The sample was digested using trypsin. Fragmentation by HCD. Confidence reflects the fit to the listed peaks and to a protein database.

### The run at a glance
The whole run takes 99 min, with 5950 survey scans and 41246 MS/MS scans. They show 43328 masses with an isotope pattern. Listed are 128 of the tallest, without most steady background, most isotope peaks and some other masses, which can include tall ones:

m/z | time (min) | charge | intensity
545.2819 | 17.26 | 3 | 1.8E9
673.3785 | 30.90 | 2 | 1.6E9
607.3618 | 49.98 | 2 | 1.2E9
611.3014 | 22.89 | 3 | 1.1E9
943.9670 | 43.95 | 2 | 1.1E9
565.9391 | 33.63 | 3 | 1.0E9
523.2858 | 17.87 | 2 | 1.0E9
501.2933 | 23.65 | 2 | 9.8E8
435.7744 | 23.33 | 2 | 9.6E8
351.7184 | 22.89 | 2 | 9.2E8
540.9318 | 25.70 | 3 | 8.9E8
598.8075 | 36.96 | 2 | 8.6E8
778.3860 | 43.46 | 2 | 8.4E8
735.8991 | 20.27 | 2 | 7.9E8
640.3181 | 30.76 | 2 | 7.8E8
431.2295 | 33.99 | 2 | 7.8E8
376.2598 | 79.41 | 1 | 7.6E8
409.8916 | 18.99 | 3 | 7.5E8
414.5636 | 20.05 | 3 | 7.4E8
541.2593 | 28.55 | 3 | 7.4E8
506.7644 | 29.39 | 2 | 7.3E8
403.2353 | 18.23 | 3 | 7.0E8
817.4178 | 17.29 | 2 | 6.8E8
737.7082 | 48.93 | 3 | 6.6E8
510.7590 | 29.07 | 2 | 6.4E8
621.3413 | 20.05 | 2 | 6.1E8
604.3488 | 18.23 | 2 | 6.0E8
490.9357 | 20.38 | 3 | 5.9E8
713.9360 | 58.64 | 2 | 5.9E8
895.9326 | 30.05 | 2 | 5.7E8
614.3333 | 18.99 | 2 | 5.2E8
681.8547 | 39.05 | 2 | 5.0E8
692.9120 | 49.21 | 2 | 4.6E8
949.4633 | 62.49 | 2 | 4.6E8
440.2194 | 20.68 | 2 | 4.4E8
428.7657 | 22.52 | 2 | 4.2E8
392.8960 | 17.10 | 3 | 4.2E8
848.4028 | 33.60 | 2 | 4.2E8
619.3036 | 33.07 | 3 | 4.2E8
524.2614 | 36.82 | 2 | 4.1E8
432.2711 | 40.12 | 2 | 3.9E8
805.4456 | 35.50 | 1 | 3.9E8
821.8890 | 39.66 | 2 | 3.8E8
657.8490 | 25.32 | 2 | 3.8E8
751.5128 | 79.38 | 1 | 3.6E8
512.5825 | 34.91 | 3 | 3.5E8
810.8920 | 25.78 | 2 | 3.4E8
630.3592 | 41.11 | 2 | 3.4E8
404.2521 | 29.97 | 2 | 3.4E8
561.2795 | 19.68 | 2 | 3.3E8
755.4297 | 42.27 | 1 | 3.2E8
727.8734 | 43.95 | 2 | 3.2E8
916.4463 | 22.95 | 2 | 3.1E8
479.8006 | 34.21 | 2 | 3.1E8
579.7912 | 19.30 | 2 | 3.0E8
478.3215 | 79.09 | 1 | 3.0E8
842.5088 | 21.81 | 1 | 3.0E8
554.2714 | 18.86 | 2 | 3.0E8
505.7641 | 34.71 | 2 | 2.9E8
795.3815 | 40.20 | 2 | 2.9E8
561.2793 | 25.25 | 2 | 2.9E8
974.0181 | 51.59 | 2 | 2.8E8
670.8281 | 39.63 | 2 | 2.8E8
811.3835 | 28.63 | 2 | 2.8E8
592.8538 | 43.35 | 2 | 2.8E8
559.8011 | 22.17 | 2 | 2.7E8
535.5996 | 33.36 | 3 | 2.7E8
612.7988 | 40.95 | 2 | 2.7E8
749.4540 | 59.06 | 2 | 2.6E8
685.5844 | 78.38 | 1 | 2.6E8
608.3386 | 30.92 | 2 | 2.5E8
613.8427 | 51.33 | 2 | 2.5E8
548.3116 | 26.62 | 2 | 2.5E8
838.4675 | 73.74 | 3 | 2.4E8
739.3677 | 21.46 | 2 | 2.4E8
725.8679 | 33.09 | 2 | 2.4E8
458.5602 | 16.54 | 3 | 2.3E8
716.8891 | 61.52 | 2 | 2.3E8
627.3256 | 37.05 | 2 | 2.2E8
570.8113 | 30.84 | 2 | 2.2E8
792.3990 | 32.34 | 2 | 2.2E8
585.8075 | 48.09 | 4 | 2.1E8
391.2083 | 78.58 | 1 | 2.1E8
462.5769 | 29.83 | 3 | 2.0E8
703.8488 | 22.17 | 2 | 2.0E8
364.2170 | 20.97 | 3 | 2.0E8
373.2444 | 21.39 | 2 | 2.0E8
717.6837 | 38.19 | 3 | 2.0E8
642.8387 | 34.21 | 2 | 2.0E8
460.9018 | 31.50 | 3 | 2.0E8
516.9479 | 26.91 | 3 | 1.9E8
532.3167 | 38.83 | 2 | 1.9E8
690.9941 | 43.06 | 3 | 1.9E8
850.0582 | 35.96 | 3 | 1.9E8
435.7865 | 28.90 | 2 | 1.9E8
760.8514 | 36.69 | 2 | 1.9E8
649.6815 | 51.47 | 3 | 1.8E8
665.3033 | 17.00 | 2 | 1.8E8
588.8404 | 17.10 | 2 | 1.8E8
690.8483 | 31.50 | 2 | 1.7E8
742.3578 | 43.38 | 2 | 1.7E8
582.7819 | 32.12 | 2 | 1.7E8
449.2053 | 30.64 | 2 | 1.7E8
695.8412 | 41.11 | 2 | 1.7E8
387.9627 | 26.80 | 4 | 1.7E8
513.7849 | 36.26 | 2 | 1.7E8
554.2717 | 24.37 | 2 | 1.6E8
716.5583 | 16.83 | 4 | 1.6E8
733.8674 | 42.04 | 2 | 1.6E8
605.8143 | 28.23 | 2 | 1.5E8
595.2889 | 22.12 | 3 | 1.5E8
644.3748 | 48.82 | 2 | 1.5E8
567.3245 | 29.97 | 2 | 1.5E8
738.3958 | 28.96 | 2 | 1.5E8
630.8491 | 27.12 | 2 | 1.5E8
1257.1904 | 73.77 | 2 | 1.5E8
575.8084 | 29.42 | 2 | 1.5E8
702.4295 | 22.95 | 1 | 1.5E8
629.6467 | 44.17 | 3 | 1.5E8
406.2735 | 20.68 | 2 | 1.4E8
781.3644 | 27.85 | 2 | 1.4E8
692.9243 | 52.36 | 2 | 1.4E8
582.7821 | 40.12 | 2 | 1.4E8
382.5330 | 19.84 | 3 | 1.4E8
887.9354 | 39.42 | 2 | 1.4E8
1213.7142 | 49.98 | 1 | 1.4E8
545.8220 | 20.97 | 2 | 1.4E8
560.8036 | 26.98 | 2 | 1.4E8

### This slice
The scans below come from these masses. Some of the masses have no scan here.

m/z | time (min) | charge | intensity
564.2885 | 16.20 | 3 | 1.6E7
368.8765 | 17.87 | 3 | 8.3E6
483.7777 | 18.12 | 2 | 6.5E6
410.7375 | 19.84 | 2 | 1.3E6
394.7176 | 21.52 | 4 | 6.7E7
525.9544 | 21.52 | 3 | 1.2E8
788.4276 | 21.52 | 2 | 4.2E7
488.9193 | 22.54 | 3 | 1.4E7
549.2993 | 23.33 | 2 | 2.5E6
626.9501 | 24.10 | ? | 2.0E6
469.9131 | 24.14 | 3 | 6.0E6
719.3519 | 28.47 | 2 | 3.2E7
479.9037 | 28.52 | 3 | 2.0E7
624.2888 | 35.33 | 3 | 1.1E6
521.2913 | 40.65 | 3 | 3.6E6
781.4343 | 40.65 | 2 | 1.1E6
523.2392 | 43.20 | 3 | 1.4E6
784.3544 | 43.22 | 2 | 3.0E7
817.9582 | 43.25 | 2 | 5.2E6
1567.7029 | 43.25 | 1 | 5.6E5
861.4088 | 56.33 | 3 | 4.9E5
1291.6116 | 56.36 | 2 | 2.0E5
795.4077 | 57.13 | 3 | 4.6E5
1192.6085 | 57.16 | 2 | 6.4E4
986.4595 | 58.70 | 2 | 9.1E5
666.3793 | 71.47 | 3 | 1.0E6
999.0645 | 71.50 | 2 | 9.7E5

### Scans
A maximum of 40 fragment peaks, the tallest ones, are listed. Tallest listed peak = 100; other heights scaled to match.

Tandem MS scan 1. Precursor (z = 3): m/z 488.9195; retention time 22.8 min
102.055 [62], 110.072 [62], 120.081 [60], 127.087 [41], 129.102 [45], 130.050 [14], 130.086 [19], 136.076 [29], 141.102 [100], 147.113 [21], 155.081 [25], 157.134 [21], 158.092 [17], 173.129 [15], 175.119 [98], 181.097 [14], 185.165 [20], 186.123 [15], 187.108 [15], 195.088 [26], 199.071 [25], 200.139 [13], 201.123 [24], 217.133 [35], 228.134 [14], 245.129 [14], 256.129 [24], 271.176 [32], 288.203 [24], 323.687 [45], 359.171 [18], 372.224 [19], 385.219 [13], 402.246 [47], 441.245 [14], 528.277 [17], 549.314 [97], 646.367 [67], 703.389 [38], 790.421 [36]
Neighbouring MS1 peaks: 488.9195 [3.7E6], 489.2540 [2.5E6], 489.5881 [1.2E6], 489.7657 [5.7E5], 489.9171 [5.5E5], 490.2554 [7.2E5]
Rank 1: [Carbamidomethyl]-KSVSSESGPFNLR
Posterior probability: 0.80
Next best: K[Carbamidomethyl]SVSSESGPFNLR 0.10
Fragment ions for the first candidate:
102.055 [62] "imm. E", 110.072 [62] "unassigned", 120.081 [60] "imm. F", 127.087 [41] "int. GP-CO", 129.102 [45] "unassigned", 130.050 [14] "unassigned", 130.086 [19] "unassigned", 136.076 [29] "unassigned", 141.102 [100] "unassigned", 147.113 [21] "unassigned", 155.081 [25] "int. GP", 157.134 [21] "unassigned", 158.092 [17] "y1-NH3", 173.129 [15] "unassigned", 175.119 [98] "y1", 181.097 [14] "unassigned", 185.165 [20] "unassigned", 186.123 [15] "b1", 187.108 [15] "int. SV", 195.088 [26] "unassigned", 199.071 [25] "unassigned", 200.139 [13] "int. NL-CO", 201.123 [24] "unassigned", 217.133 [35] "int. PF-CO", 228.134 [14] "int. NL", 245.129 [14] "int. PF", 256.129 [24] "b2-NH3", 271.176 [32] "y2-NH3", 288.203 [24] "y2", 323.687 [45] "y5++", 359.171 [18] "int. PFN", 372.224 [19] "b3", 385.219 [13] "y3-NH3", 402.246 [47] "y3", 441.245 [14] "b4-H2O", 528.277 [17] "b5-H2O", 549.314 [97] "y4", 646.367 [67] "y5", 703.389 [38] "y6", 790.421 [36] "y7"

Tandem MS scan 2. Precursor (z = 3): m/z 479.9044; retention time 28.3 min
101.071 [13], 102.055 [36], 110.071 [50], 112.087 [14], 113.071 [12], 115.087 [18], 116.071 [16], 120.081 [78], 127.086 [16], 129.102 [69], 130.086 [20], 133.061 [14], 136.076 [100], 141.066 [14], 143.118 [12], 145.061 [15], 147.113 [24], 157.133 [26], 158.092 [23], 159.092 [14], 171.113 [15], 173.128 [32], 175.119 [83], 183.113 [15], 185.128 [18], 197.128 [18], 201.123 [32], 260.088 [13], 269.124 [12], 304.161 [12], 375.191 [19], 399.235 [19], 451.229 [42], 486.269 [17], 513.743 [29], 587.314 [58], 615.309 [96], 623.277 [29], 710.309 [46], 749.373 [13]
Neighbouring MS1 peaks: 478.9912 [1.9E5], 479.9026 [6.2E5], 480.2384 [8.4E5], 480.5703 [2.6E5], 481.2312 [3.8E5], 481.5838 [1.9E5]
Rank 1: RLESEISGDFER
Posterior probability: 0.90
Next best: RLESELSGDFER 0.05
Fragment ions for the first candidate:
101.071 [13] "unassigned", 102.055 [36] "imm. E", 110.071 [50] "unassigned", 112.087 [14] "imm. R-NH3", 113.071 [12] "unassigned", 115.087 [18] "unassigned", 116.071 [16] "unassigned", 120.081 [78] "imm. F", 127.086 [16] "b2-NH3++", 129.102 [69] "unassigned", 130.086 [20] "unassigned", 133.061 [14] "unassigned", 136.076 [100] "unassigned", 141.066 [14] "unassigned", 143.118 [12] "unassigned", 145.061 [15] "unassigned", 147.113 [24] "unassigned", 157.133 [26] "unassigned", 158.092 [23] "y1-NH3", 159.092 [14] "unassigned", 171.113 [15] "unassigned", 173.128 [32] "unassigned", 175.119 [83] "y1", 183.113 [15] "unassigned", 185.128 [18] "unassigned", 197.128 [18] "unassigned", 201.123 [32] "unassigned", 260.088 [13] "int. SGD", 269.124 [12] "unassigned", 304.161 [12] "y2", 375.191 [19] "unassigned", 399.235 [19] "b3", 451.229 [42] "y3", 486.269 [17] "b4", 513.743 [29] "unassigned", 587.314 [58] "a5", 615.309 [96] "b5", 623.277 [29] "y5", 710.309 [46] "y6", 749.373 [13] "unassigned"

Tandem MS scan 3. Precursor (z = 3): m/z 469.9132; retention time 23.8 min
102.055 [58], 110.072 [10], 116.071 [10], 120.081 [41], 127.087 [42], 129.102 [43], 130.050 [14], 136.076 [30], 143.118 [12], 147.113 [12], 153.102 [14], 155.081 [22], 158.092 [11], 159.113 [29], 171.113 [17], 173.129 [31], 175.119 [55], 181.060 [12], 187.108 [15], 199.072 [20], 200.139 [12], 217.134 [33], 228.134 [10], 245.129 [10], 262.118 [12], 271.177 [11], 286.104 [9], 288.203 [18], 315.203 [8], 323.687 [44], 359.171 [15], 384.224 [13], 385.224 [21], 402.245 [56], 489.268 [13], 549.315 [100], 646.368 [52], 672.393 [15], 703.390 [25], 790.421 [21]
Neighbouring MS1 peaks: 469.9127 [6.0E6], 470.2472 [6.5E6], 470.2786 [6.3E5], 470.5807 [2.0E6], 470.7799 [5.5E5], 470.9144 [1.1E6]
Rank 1: KSVSSESGPFNLR
Posterior probability: 0.99
Next best: none
Fragment ions:
102.055 [58] "imm. E", 110.072 [10] "unassigned", 116.071 [10] "unassigned", 120.081 [41] "imm. F", 127.087 [42] "int. GP-CO", 129.102 [43] "unassigned", 130.050 [14] "unassigned", 136.076 [30] "unassigned", 143.118 [12] "unassigned", 147.113 [12] "unassigned", 153.102 [14] "unassigned", 155.081 [22] "int. GP", 158.092 [11] "y1-NH3", 159.113 [29] "int. SV-CO", 171.113 [17] "unassigned", 173.129 [31] "unassigned", 175.119 [55] "y1", 181.060 [12] "unassigned", 187.108 [15] "int. SV", 199.072 [20] "unassigned", 200.139 [12] "int. NL-CO", 217.134 [33] "int. PF-CO", 228.134 [10] "int. NL", 245.129 [10] "int. PF", 262.118 [12] "int. FN", 271.177 [11] "y2-NH3", 286.104 [9] "unassigned", 288.203 [18] "y2", 315.203 [8] "b3", 323.687 [44] "y5++", 359.171 [15] "int. PFN", 384.224 [13] "b4-H2O", 385.224 [21] "y3-NH3", 402.245 [56] "y3", 489.268 [13] "b5", 549.315 [100] "y4", 646.368 [52] "y5", 672.393 [15] "unassigned", 703.390 [25] "y6", 790.421 [21] "y7"

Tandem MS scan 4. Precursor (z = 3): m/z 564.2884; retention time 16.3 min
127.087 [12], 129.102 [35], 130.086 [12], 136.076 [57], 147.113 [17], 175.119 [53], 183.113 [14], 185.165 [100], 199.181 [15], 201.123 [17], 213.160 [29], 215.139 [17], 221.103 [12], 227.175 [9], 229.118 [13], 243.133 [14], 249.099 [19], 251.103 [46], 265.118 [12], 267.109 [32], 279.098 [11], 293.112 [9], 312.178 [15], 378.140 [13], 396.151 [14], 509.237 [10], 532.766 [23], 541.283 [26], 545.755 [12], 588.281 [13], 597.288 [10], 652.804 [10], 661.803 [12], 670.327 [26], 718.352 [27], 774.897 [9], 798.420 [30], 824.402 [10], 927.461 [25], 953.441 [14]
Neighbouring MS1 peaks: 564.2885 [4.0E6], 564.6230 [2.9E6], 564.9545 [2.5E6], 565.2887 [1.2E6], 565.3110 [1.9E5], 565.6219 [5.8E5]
Rank 1: VLLEEH[Carbamidomethyl]DKETQHR
Posterior probability: 0.35
Next best: VLLEEHD[Carbamidomethyl]KETQHR 0.15; VLLEE[Carbamidomethyl]HDKETQHR 0.10; VLLE[Carbamidomethyl]EHDKETQHR 0.10; something else 0.30
Fragment ions for the first candidate:
127.087 [12] "unassigned", 129.102 [35] "unassigned", 130.086 [12] "unassigned", 136.076 [57] "unassigned", 147.113 [17] "unassigned", 175.119 [53] "y1", 183.113 [14] "unassigned", 185.165 [100] "a2", 199.181 [15] "unassigned", 201.123 [17] "unassigned", 213.160 [29] "b2", 215.139 [17] "unassigned", 221.103 [12] "unassigned", 227.175 [9] "unassigned", 229.118 [13] "unassigned", 243.133 [14] "unassigned", 249.099 [19] "unassigned", 251.103 [46] "unassigned", 265.118 [12] "unassigned", 267.109 [32] "unassigned", 279.098 [11] "unassigned", 293.112 [9] "unassigned", 312.178 [15] "y2", 378.140 [13] "unassigned", 396.151 [14] "unassigned", 509.237 [10] "unassigned", 532.766 [23] "unassigned", 541.283 [26] "y4", 545.755 [12] "y8-NH3++", 588.281 [13] "unassigned", 597.288 [10] "unassigned", 652.804 [10] "unassigned", 661.803 [12] "unassigned", 670.327 [26] "y5", 718.352 [27] "unassigned", 774.897 [9] "unassigned", 798.420 [30] "y6", 824.402 [10] "unassigned", 927.461 [25] "unassigned", 953.441 [14] "unassigned"

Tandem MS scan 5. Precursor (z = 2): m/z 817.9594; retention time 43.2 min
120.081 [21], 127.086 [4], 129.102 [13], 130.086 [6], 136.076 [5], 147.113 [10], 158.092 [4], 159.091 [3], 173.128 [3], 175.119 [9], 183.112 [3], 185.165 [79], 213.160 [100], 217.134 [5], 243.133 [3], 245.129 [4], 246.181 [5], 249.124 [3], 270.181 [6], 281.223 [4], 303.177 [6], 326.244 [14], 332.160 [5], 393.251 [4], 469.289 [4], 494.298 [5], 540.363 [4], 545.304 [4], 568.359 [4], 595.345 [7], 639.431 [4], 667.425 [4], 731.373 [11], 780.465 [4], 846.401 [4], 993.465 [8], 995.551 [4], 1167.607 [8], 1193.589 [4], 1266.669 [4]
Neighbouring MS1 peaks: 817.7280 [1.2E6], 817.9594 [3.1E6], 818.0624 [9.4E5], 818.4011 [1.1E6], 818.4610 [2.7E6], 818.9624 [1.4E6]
Rank 1: none found

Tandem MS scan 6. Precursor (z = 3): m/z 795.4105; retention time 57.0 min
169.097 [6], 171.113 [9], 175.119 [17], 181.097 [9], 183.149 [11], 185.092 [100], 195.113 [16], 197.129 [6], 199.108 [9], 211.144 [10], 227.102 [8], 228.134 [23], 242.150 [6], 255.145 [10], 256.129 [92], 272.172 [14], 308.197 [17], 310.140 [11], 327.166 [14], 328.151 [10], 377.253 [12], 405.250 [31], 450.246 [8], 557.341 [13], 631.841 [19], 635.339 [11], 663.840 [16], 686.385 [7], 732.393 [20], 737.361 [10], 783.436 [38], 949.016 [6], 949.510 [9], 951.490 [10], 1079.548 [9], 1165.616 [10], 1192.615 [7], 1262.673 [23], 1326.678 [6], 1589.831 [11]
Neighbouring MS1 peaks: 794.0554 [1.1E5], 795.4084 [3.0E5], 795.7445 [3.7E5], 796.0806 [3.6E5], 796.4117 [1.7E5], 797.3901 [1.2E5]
Rank 1: [Acetyl]-AAAAPPPLPTEPPTTM[Oxidation]PETALPR
Posterior probability: 0.90
Next best: none
Fragment ions:
169.097 [6] "int. AP", 171.113 [9] "unassigned", 175.119 [17] "y1", 181.097 [9] "int. PT-H2O", 183.149 [11] "int. PL-CO", 185.092 [100] "b2", 195.113 [16] "int. PP", 197.129 [6] "unassigned", 199.108 [9] "int. PT", 211.144 [10] "int. PL", 227.102 [8] "int. EP", 228.134 [23] "a3", 242.150 [6] "unassigned", 255.145 [10] "y2-NH3", 256.129 [92] "b3", 272.172 [14] "y2", 308.197 [17] "int. PPL", 310.140 [11] "int. PTE-H2O", 327.166 [14] "b4", 328.151 [10] "int. PTE", 377.253 [12] "unassigned", 405.250 [31] "int. PPPL", 450.246 [8] "unassigned", 557.341 [13] "y5", 631.841 [19] "y12-CH4SO++", 635.339 [11] "int. PPLPTE", 663.840 [16] "y12++", 686.385 [7] "y6", 732.393 [20] "unassigned", 737.361 [10] "unassigned", 783.436 [38] "y7", 949.016 [6] "unassigned", 949.510 [9] "unassigned", 951.490 [10] "unassigned", 1079.548 [9] "unassigned", 1165.616 [10] "y11-CH4SO", 1192.615 [7] "parent++", 1262.673 [23] "y12-CH4SO", 1326.678 [6] "y12", 1589.831 [11] "unassigned"
Apparently also in the isolation window: LGVQLQTIATDFQR (2+), giving b2 171.11, y3 450.25, y6 737.36, y8 951.49, y9 1079.55

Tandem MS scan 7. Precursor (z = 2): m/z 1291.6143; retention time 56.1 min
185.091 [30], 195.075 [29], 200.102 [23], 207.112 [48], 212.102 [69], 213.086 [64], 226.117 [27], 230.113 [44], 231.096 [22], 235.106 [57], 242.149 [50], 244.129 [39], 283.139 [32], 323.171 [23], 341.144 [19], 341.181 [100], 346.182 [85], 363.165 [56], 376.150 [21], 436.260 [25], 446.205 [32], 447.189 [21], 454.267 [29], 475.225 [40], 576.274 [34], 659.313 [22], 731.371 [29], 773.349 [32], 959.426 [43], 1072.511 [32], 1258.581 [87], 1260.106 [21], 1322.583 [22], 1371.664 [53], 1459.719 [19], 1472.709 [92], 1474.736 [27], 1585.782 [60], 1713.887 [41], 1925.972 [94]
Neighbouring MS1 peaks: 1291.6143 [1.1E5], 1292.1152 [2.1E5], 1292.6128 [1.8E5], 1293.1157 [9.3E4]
Rank 1: YAQTEPDKLTLGEIWNM[Oxidation]TEGNR
Posterior probability: 0.90
Next best: none
Fragment ions:
185.091 [30] "unassigned", 195.075 [29] "unassigned", 200.102 [23] "unassigned", 207.112 [48] "a2", 212.102 [69] "unassigned", 213.086 [64] "unassigned", 226.117 [27] "unassigned", 230.113 [44] "unassigned", 231.096 [22] "unassigned", 235.106 [57] "b2", 242.149 [50] "unassigned", 244.129 [39] "unassigned", 283.139 [32] "unassigned", 323.171 [23] "unassigned", 341.144 [19] "unassigned", 341.181 [100] "int. PDK", 346.182 [85] "y3", 363.165 [56] "b3", 376.150 [21] "unassigned", 436.260 [25] "unassigned", 446.205 [32] "b4-H2O", 447.189 [21] "b4-NH3", 454.267 [29] "int. PDKL", 475.225 [40] "y4", 576.274 [34] "y5", 659.313 [22] "y6-CH4SO", 731.371 [29] "unassigned", 773.349 [32] "y7-CH4SO", 959.426 [43] "y8-CH4SO", 1072.511 [32] "y9-CH4SO", 1258.581 [87] "y11-CH4SO", 1260.106 [21] "unassigned", 1322.583 [22] "y11", 1371.664 [53] "y12-CH4SO", 1459.719 [19] "unassigned", 1472.709 [92] "y13-CH4SO", 1474.736 [27] "unassigned", 1585.782 [60] "unassigned", 1713.887 [41] "y15-CH4SO", 1925.972 [94] "y17-CH4SO"

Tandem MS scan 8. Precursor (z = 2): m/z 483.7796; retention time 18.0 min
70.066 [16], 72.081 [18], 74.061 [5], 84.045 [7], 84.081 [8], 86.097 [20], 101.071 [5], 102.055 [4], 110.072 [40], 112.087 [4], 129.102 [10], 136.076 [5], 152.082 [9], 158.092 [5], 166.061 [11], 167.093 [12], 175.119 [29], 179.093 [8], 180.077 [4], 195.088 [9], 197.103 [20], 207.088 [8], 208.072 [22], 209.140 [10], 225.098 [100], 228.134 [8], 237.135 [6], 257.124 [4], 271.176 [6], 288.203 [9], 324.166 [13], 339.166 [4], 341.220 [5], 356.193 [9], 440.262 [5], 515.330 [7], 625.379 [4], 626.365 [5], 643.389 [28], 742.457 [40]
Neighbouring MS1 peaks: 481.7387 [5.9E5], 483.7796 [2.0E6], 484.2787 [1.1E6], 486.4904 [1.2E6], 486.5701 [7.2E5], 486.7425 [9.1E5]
Rank 1: SHVQQVLR
Posterior probability: 0.99
Next best: none
Fragment ions:
70.066 [16] "unassigned", 72.081 [18] "imm. V", 74.061 [5] "unassigned", 84.045 [7] "imm. Q-NH3", 84.081 [8] "unassigned", 86.097 [20] "imm. L/I", 101.071 [5] "imm. Q", 102.055 [4] "unassigned", 110.072 [40] "imm. H", 112.087 [4] "imm. R-NH3", 129.102 [10] "unassigned", 136.076 [5] "unassigned", 152.082 [9] "unassigned", 158.092 [5] "y1-NH3", 166.061 [11] "unassigned", 167.093 [12] "unassigned", 175.119 [29] "y1", 179.093 [8] "unassigned", 180.077 [4] "unassigned", 195.088 [9] "unassigned", 197.103 [20] "a2", 207.088 [8] "b2-H2O", 208.072 [22] "unassigned", 209.140 [10] "int. HV-CO", 225.098 [100] "b2", 228.134 [8] "int. VQ", 237.135 [6] "int. HV", 257.124 [4] "int. QQ", 271.176 [6] "y2-NH3", 288.203 [9] "y2", 324.166 [13] "b3", 339.166 [4] "unassigned", 341.220 [5] "int. QVL", 356.193 [9] "int. VQQ", 440.262 [5] "y7++", 515.330 [7] "y4", 625.379 [4] "unassigned", 626.365 [5] "y5-NH3", 643.389 [28] "y5", 742.457 [40] "y6"

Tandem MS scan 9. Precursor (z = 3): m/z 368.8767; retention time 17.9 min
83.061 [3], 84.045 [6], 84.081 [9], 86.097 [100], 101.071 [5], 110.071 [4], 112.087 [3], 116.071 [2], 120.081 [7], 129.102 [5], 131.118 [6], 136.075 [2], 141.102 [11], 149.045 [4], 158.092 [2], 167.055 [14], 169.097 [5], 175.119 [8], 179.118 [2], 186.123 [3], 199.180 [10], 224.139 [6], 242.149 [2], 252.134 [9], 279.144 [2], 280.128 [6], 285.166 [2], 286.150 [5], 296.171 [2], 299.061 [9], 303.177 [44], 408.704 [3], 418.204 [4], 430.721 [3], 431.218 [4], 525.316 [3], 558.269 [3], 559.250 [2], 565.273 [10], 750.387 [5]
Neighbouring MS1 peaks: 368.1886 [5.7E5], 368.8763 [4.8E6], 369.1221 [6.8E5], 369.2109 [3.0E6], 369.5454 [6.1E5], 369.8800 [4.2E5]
Rank 1: LLQK[Carbamidomethyl]FDQR
Posterior probability: 0.80
Next best: [Carbamidomethyl]-LLQKFDQR 0.05
Fragment ions for the first candidate:
83.061 [3] "unassigned", 84.045 [6] "imm. Q-NH3", 84.081 [9] "unassigned", 86.097 [100] "imm. L/I", 101.071 [5] "imm. Q", 110.071 [4] "unassigned", 112.087 [3] "imm. R-NH3", 116.071 [2] "unassigned", 120.081 [7] "imm. F", 129.102 [5] "unassigned", 131.118 [6] "unassigned", 136.075 [2] "unassigned", 141.102 [11] "unassigned", 149.045 [4] "unassigned", 158.092 [2] "y1-NH3", 167.055 [14] "unassigned", 169.097 [5] "unassigned", 175.119 [8] "y1", 179.118 [2] "unassigned", 186.123 [3] "unassigned", 199.180 [10] "a2", 224.139 [6] "unassigned", 242.149 [2] "int. LQ", 252.134 [9] "unassigned", 279.144 [2] "unassigned", 280.128 [6] "unassigned", 285.166 [2] "y2-H2O", 286.150 [5] "y2-NH3", 296.171 [2] "unassigned", 299.061 [9] "unassigned", 303.177 [44] "y2", 408.704 [3] "unassigned", 418.204 [4] "y3", 430.721 [3] "y6-H2O++", 431.218 [4] "y6-NH3++", 525.316 [3] "unassigned", 558.269 [3] "unassigned", 559.250 [2] "unassigned", 565.273 [10] "y4", 750.387 [5] "y5"

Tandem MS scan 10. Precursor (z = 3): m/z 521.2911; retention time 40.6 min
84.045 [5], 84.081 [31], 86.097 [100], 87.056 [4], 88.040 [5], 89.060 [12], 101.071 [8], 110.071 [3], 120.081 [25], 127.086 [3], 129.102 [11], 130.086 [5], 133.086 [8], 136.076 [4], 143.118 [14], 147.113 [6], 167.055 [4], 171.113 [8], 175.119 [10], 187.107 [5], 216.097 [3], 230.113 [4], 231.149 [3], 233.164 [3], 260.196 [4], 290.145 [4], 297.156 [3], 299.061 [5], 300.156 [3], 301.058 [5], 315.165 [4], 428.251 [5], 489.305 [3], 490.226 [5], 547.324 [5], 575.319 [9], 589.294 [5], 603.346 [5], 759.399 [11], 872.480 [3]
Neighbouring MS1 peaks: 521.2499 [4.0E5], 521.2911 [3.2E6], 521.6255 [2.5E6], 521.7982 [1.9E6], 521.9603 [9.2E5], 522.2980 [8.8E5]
Rank 1: KGELFLGDVNTQLK
Posterior probability: 0.99
Next best: none
Fragment ions:
84.045 [5] "imm. E-H2O", 84.081 [31] "imm. K-NH3", 86.097 [100] "imm. L/I", 87.056 [4] "imm. N", 88.040 [5] "imm. D", 89.060 [12] "unassigned", 101.071 [8] "imm. Q", 110.071 [3] "unassigned", 120.081 [25] "imm. F", 127.086 [3] "unassigned", 129.102 [11] "y1-H2O", 130.086 [5] "y1-NH3", 133.086 [8] "unassigned", 136.076 [4] "unassigned", 143.118 [14] "unassigned", 147.113 [6] "y1", 167.055 [4] "unassigned", 171.113 [8] "unassigned", 175.119 [10] "unassigned", 187.107 [5] "unassigned", 216.097 [3] "int. NT", 230.113 [4] "int. TQ", 231.149 [3] "unassigned", 233.164 [3] "unassigned", 260.196 [4] "y2", 290.145 [4] "unassigned", 297.156 [3] "b3-H2O", 299.061 [5] "unassigned", 300.156 [3] "int. GEL", 301.058 [5] "unassigned", 315.165 [4] "b3", 428.251 [5] "b4", 489.305 [3] "y4", 490.226 [5] "unassigned", 547.324 [5] "a5", 575.319 [9] "b5", 589.294 [5] "unassigned", 603.346 [5] "y5", 759.399 [11] "unassigned", 872.480 [3] "unassigned"
Apparently also in the isolation window: GIIGLVAEDR (2+), giving b2 171.11, y1 175.12, y2 290.15, y4 490.23, y5 589.29, y7 759.40, y8 872.48

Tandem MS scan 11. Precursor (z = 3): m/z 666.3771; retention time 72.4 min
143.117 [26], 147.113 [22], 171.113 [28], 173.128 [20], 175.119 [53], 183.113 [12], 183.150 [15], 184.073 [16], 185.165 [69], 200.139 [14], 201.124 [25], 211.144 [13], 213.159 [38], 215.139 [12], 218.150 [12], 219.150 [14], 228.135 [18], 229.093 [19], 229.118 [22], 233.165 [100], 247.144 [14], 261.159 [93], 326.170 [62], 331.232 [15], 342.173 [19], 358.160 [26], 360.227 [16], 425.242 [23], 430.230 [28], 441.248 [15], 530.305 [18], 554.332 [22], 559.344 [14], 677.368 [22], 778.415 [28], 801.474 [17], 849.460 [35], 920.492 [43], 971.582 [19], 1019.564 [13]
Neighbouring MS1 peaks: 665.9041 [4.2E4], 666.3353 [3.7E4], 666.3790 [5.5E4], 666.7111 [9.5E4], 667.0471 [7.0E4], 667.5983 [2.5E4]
Rank 1: VINNLPLDVVAATFNLQR
Posterior probability: 0.99
Next best: none
Fragment ions:
143.117 [26] "unassigned", 147.113 [22] "unassigned", 171.113 [28] "unassigned", 173.128 [20] "unassigned", 175.119 [53] "y1", 183.113 [12] "unassigned", 183.150 [15] "unassigned", 184.073 [16] "unassigned", 185.165 [69] "a2", 200.139 [14] "unassigned", 201.124 [25] "unassigned", 211.144 [13] "unassigned", 213.159 [38] "b2", 215.139 [12] "unassigned", 218.150 [12] "unassigned", 219.150 [14] "unassigned", 228.135 [18] "unassigned", 229.093 [19] "unassigned", 229.118 [22] "unassigned", 233.165 [100] "unassigned", 247.144 [14] "unassigned", 261.159 [93] "unassigned", 326.170 [62] "int. PLD", 331.232 [15] "unassigned", 342.173 [19] "unassigned", 358.160 [26] "unassigned", 360.227 [16] "unassigned", 425.242 [23] "int. PLDV", 430.230 [28] "unassigned", 441.248 [15] "b4", 530.305 [18] "y4", 554.332 [22] "b5", 559.344 [14] "unassigned", 677.368 [22] "y5", 778.415 [28] "y6", 801.474 [17] "unassigned", 849.460 [35] "y7", 920.492 [43] "y8", 971.582 [19] "unassigned", 1019.564 [13] "y9"

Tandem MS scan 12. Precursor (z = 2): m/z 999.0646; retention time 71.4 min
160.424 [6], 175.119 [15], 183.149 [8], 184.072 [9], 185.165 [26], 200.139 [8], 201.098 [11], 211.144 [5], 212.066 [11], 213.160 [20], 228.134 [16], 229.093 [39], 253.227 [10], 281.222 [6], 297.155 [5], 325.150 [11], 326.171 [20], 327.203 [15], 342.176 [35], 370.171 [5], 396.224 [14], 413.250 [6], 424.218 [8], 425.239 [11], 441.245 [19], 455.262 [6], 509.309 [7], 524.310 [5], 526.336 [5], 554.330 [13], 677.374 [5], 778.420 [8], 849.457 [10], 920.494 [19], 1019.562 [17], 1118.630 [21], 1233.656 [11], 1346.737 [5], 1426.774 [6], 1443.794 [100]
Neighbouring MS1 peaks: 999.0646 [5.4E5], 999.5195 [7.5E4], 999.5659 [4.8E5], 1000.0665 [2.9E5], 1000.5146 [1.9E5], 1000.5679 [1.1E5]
The same neutral mass as scan 11, at another charge. The peaks in common include scan 11's b4, b5, y1, y5, y6, y7, y8 and y9.
Rank 1: VINNLPLDVVAATFNLQR
Posterior probability: 0.99
Next best: none
Fragment ions:
160.424 [6] "unassigned", 175.119 [15] "y1", 183.149 [8] "int. LP-CO", 184.072 [9] "unassigned", 185.165 [26] "a2", 200.139 [8] "int. IN-CO", 201.098 [11] "int. NN-CO", 211.144 [5] "int. LP", 212.066 [11] "unassigned", 213.160 [20] "b2", 228.134 [16] "int. IN", 229.093 [39] "int. NN", 253.227 [10] "unassigned", 281.222 [6] "unassigned", 297.155 [5] "unassigned", 325.150 [11] "unassigned", 326.171 [20] "int. PLD", 327.203 [15] "b3", 342.176 [35] "int. INN", 370.171 [5] "unassigned", 396.224 [14] "unassigned", 413.250 [6] "a4", 424.218 [8] "b4-NH3", 425.239 [11] "int. PLDV", 441.245 [19] "b4", 455.262 [6] "int. INNL", 509.309 [7] "unassigned", 524.310 [5] "int. PLDVV", 526.336 [5] "a5", 554.330 [13] "b5", 677.374 [5] "y5", 778.420 [8] "y6", 849.457 [10] "y7", 920.494 [19] "y8", 1019.562 [17] "y9", 1118.630 [21] "y10", 1233.656 [11] "y11", 1346.737 [5] "y12", 1426.774 [6] "y13-NH3", 1443.794 [100] "y13"

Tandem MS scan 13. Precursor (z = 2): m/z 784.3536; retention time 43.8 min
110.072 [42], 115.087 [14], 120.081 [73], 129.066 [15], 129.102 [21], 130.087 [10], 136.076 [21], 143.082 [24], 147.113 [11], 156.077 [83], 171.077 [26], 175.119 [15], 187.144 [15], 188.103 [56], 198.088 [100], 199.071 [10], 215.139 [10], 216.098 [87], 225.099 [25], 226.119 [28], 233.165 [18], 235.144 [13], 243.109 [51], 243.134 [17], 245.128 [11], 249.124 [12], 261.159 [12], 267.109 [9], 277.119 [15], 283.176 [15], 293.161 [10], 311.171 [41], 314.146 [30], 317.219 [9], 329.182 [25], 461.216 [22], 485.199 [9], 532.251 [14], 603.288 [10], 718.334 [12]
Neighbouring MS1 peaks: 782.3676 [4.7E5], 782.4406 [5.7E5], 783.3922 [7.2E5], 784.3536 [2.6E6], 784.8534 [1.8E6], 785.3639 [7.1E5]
Rank 1: NTIFESGTDAAFASH
Posterior probability: 0.99
Next best: none
Fragment ions:
110.072 [42] "imm. H", 115.087 [14] "int. AA-CO", 120.081 [73] "imm. F", 129.066 [15] "unassigned", 129.102 [21] "unassigned", 130.087 [10] "unassigned", 136.076 [21] "unassigned", 143.082 [24] "int. AA", 147.113 [11] "unassigned", 156.077 [83] "y1", 171.077 [26] "unassigned", 175.119 [15] "unassigned", 187.144 [15] "int. TI-CO", 188.103 [56] "a2", 198.088 [100] "b2-H2O", 199.071 [10] "b2-NH3", 215.139 [10] "int. TI", 216.098 [87] "b2", 225.099 [25] "y2-H2O", 226.119 [28] "unassigned", 233.165 [18] "int. IF-CO", 235.144 [13] "unassigned", 243.109 [51] "y2", 243.134 [17] "unassigned", 245.128 [11] "unassigned", 249.124 [12] "int. FE-CO", 261.159 [12] "int. IF", 267.109 [9] "unassigned", 277.119 [15] "int. FE", 283.176 [15] "unassigned", 293.161 [10] "unassigned", 311.171 [41] "b3-H2O", 314.146 [30] "y3", 317.219 [9] "unassigned", 329.182 [25] "b3", 461.216 [22] "y4", 485.199 [9] "unassigned", 532.251 [14] "y5", 603.288 [10] "y6", 718.334 [12] "y14-H2O++"

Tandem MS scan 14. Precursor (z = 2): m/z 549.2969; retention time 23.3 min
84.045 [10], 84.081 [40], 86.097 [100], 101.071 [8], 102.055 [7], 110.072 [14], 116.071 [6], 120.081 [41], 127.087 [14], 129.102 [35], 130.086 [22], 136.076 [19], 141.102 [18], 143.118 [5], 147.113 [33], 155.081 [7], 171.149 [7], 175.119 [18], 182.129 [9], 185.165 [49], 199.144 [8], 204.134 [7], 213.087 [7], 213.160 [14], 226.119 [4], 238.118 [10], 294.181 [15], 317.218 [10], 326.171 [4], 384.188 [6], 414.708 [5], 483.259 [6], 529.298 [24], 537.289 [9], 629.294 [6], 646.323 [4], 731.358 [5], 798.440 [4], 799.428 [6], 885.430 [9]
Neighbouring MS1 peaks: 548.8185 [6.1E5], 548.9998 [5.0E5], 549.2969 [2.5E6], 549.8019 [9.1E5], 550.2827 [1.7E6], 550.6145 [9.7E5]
Rank 1: VLGPSDPDLGK
Posterior probability: 0.99
Next best: none
Fragment ions:
84.045 [10] "unassigned", 84.081 [40] "imm. K-NH3", 86.097 [100] "imm. L/I", 101.071 [8] "unassigned", 102.055 [7] "unassigned", 110.072 [14] "unassigned", 116.071 [6] "unassigned", 120.081 [41] "unassigned", 127.087 [14] "int. GP-CO", 129.102 [35] "y1-H2O", 130.086 [22] "y1-NH3", 136.076 [19] "unassigned", 141.102 [18] "unassigned", 143.118 [5] "unassigned", 147.113 [33] "y1", 155.081 [7] "int. GP", 171.149 [7] "unassigned", 175.119 [18] "unassigned", 182.129 [9] "unassigned", 185.165 [49] "a2", 199.144 [8] "unassigned", 204.134 [7] "y2", 213.087 [7] "int. DP", 213.160 [14] "b2", 226.119 [4] "unassigned", 238.118 [10] "unassigned", 294.181 [15] "unassigned", 317.218 [10] "y3", 326.171 [4] "int. PDL", 384.188 [6] "unassigned", 414.708 [5] "y8++", 483.259 [6] "unassigned", 529.298 [24] "y5", 537.289 [9] "unassigned", 629.294 [6] "unassigned", 646.323 [4] "unassigned", 731.358 [5] "y7", 798.440 [4] "unassigned", 799.428 [6] "unassigned", 885.430 [9] "y9"

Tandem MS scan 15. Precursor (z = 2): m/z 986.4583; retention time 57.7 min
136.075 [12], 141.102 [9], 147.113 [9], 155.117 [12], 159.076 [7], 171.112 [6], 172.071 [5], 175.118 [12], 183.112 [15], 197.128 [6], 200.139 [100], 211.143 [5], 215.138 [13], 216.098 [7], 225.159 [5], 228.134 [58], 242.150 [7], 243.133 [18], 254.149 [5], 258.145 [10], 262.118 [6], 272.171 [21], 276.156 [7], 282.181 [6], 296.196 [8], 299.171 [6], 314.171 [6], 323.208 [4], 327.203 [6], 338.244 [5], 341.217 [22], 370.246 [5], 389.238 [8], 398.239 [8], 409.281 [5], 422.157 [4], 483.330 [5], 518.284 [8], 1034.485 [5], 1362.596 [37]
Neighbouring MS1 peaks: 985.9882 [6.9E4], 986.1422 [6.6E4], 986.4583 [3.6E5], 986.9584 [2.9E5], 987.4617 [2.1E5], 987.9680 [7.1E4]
Rank 1: NILE[Carbamidomethyl]ASFNTDYEEIEK
Posterior probability: 0.15
Next best: NILEASFNTDYE[Carbamidomethyl]EIEK 0.15; NILEASFNTD[Carbamidomethyl]YEEIEK 0.10; something else 0.60
Fragment ions for the first candidate:
136.075 [12] "imm. Y", 141.102 [9] "unassigned", 147.113 [9] "y1", 155.117 [12] "unassigned", 159.076 [7] "int. AS", 171.112 [6] "unassigned", 172.071 [5] "unassigned", 175.118 [12] "unassigned", 183.112 [15] "unassigned", 197.128 [6] "unassigned", 200.139 [100] "a2", 211.143 [5] "unassigned", 215.138 [13] "int. EI-CO", 216.098 [7] "int. NT", 225.159 [5] "unassigned", 228.134 [58] "b2", 242.150 [7] "unassigned", 243.133 [18] "int. EI", 254.149 [5] "unassigned", 258.145 [10] "y2-H2O", 262.118 [6] "int. FN", 272.171 [21] "unassigned", 276.156 [7] "y2", 282.181 [6] "unassigned", 296.196 [8] "unassigned", 299.171 [6] "unassigned", 314.171 [6] "unassigned", 323.208 [4] "b3-H2O", 327.203 [6] "unassigned", 338.244 [5] "unassigned", 341.217 [22] "b3", 370.246 [5] "unassigned", 389.238 [8] "y3", 398.239 [8] "unassigned", 409.281 [5] "unassigned", 422.157 [4] "int. YEE", 483.330 [5] "unassigned", 518.284 [8] "y4", 1034.485 [5] "unassigned", 1362.596 [37] "unassigned"

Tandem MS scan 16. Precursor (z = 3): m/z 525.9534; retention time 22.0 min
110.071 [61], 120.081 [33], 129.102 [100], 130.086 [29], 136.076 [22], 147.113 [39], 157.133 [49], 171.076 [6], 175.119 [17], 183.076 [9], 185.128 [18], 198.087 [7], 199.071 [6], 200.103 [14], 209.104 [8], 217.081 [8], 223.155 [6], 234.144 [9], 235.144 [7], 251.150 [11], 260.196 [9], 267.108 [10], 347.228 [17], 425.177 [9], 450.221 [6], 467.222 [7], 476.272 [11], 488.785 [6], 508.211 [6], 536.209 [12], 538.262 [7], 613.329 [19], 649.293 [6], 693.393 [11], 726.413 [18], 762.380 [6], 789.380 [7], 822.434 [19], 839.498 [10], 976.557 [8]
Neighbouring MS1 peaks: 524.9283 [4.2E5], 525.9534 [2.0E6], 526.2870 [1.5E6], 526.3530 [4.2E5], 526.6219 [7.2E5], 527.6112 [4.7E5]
Rank 1: LAQSEAHIIHESLK
Posterior probability: 0.99
Next best: none
Fragment ions:
110.071 [61] "imm. H", 120.081 [33] "unassigned", 129.102 [100] "y1-H2O", 130.086 [29] "y1-NH3", 136.076 [22] "unassigned", 147.113 [39] "y1", 157.133 [49] "a2", 171.076 [6] "unassigned", 175.119 [17] "unassigned", 183.076 [9] "unassigned", 185.128 [18] "b2", 198.087 [7] "unassigned", 199.071 [6] "int. SE-H2O", 200.103 [14] "int. AQ", 209.104 [8] "int. AH", 217.081 [8] "int. SE", 223.155 [6] "int. HI-CO", 234.144 [9] "unassigned", 235.144 [7] "unassigned", 251.150 [11] "int. HI", 260.196 [9] "y2", 267.108 [10] "int. HE", 347.228 [17] "y3", 425.177 [9] "int. SEAH", 450.221 [6] "unassigned", 467.222 [7] "int. IHES", 476.272 [11] "y4", 488.785 [6] "y8++", 508.211 [6] "unassigned", 536.209 [12] "unassigned", 538.262 [7] "unassigned", 613.329 [19] "y5", 649.293 [6] "unassigned", 693.393 [11] "unassigned", 726.413 [18] "y6", 762.380 [6] "unassigned", 789.380 [7] "unassigned", 822.434 [19] "unassigned", 839.498 [10] "y7", 976.557 [8] "y8"

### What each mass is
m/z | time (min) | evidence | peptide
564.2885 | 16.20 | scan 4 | VLLEEH[Carbamidomethyl]DKETQHR (only a guess)
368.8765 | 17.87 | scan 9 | LLQK[Carbamidomethyl]FDQR (site uncertain)
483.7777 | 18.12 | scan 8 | SHVQQVLR
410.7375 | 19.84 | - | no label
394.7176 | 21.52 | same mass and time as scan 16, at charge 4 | LAQSEAHIIHESLK
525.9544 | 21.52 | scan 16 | LAQSEAHIIHESLK
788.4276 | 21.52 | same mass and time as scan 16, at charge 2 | LAQSEAHIIHESLK
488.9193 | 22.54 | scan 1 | [Carbamidomethyl]-KSVSSESGPFNLR (site uncertain)
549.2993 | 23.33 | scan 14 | VLGPSDPDLGK
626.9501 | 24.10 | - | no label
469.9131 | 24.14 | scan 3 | KSVSSESGPFNLR
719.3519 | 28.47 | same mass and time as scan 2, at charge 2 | RLESEISGDFER
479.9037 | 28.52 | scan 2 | RLESEISGDFER
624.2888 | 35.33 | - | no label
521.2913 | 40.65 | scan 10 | KGELFLGDVNTQLK
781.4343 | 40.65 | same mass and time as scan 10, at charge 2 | KGELFLGDVNTQLK
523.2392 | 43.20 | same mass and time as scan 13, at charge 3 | NTIFESGTDAAFASH
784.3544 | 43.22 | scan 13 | NTIFESGTDAAFASH
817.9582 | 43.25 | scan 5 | no label
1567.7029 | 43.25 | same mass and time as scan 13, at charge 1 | NTIFESGTDAAFASH
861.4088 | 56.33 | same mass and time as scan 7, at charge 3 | YAQTEPDKLTLGEIWNM[Oxidation]TEGNR
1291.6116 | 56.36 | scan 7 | YAQTEPDKLTLGEIWNM[Oxidation]TEGNR
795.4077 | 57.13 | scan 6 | [Acetyl]-AAAAPPPLPTEPPTTM[Oxidation]PETALPR
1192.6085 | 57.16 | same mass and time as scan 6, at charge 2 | [Acetyl]-AAAAPPPLPTEPPTTM[Oxidation]PETALPR
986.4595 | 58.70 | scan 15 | NILE[Carbamidomethyl]ASFNTDYEEIEK (only a guess)
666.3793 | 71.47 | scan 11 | VINNLPLDVVAATFNLQR
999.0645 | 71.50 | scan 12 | VINNLPLDVVAATFNLQR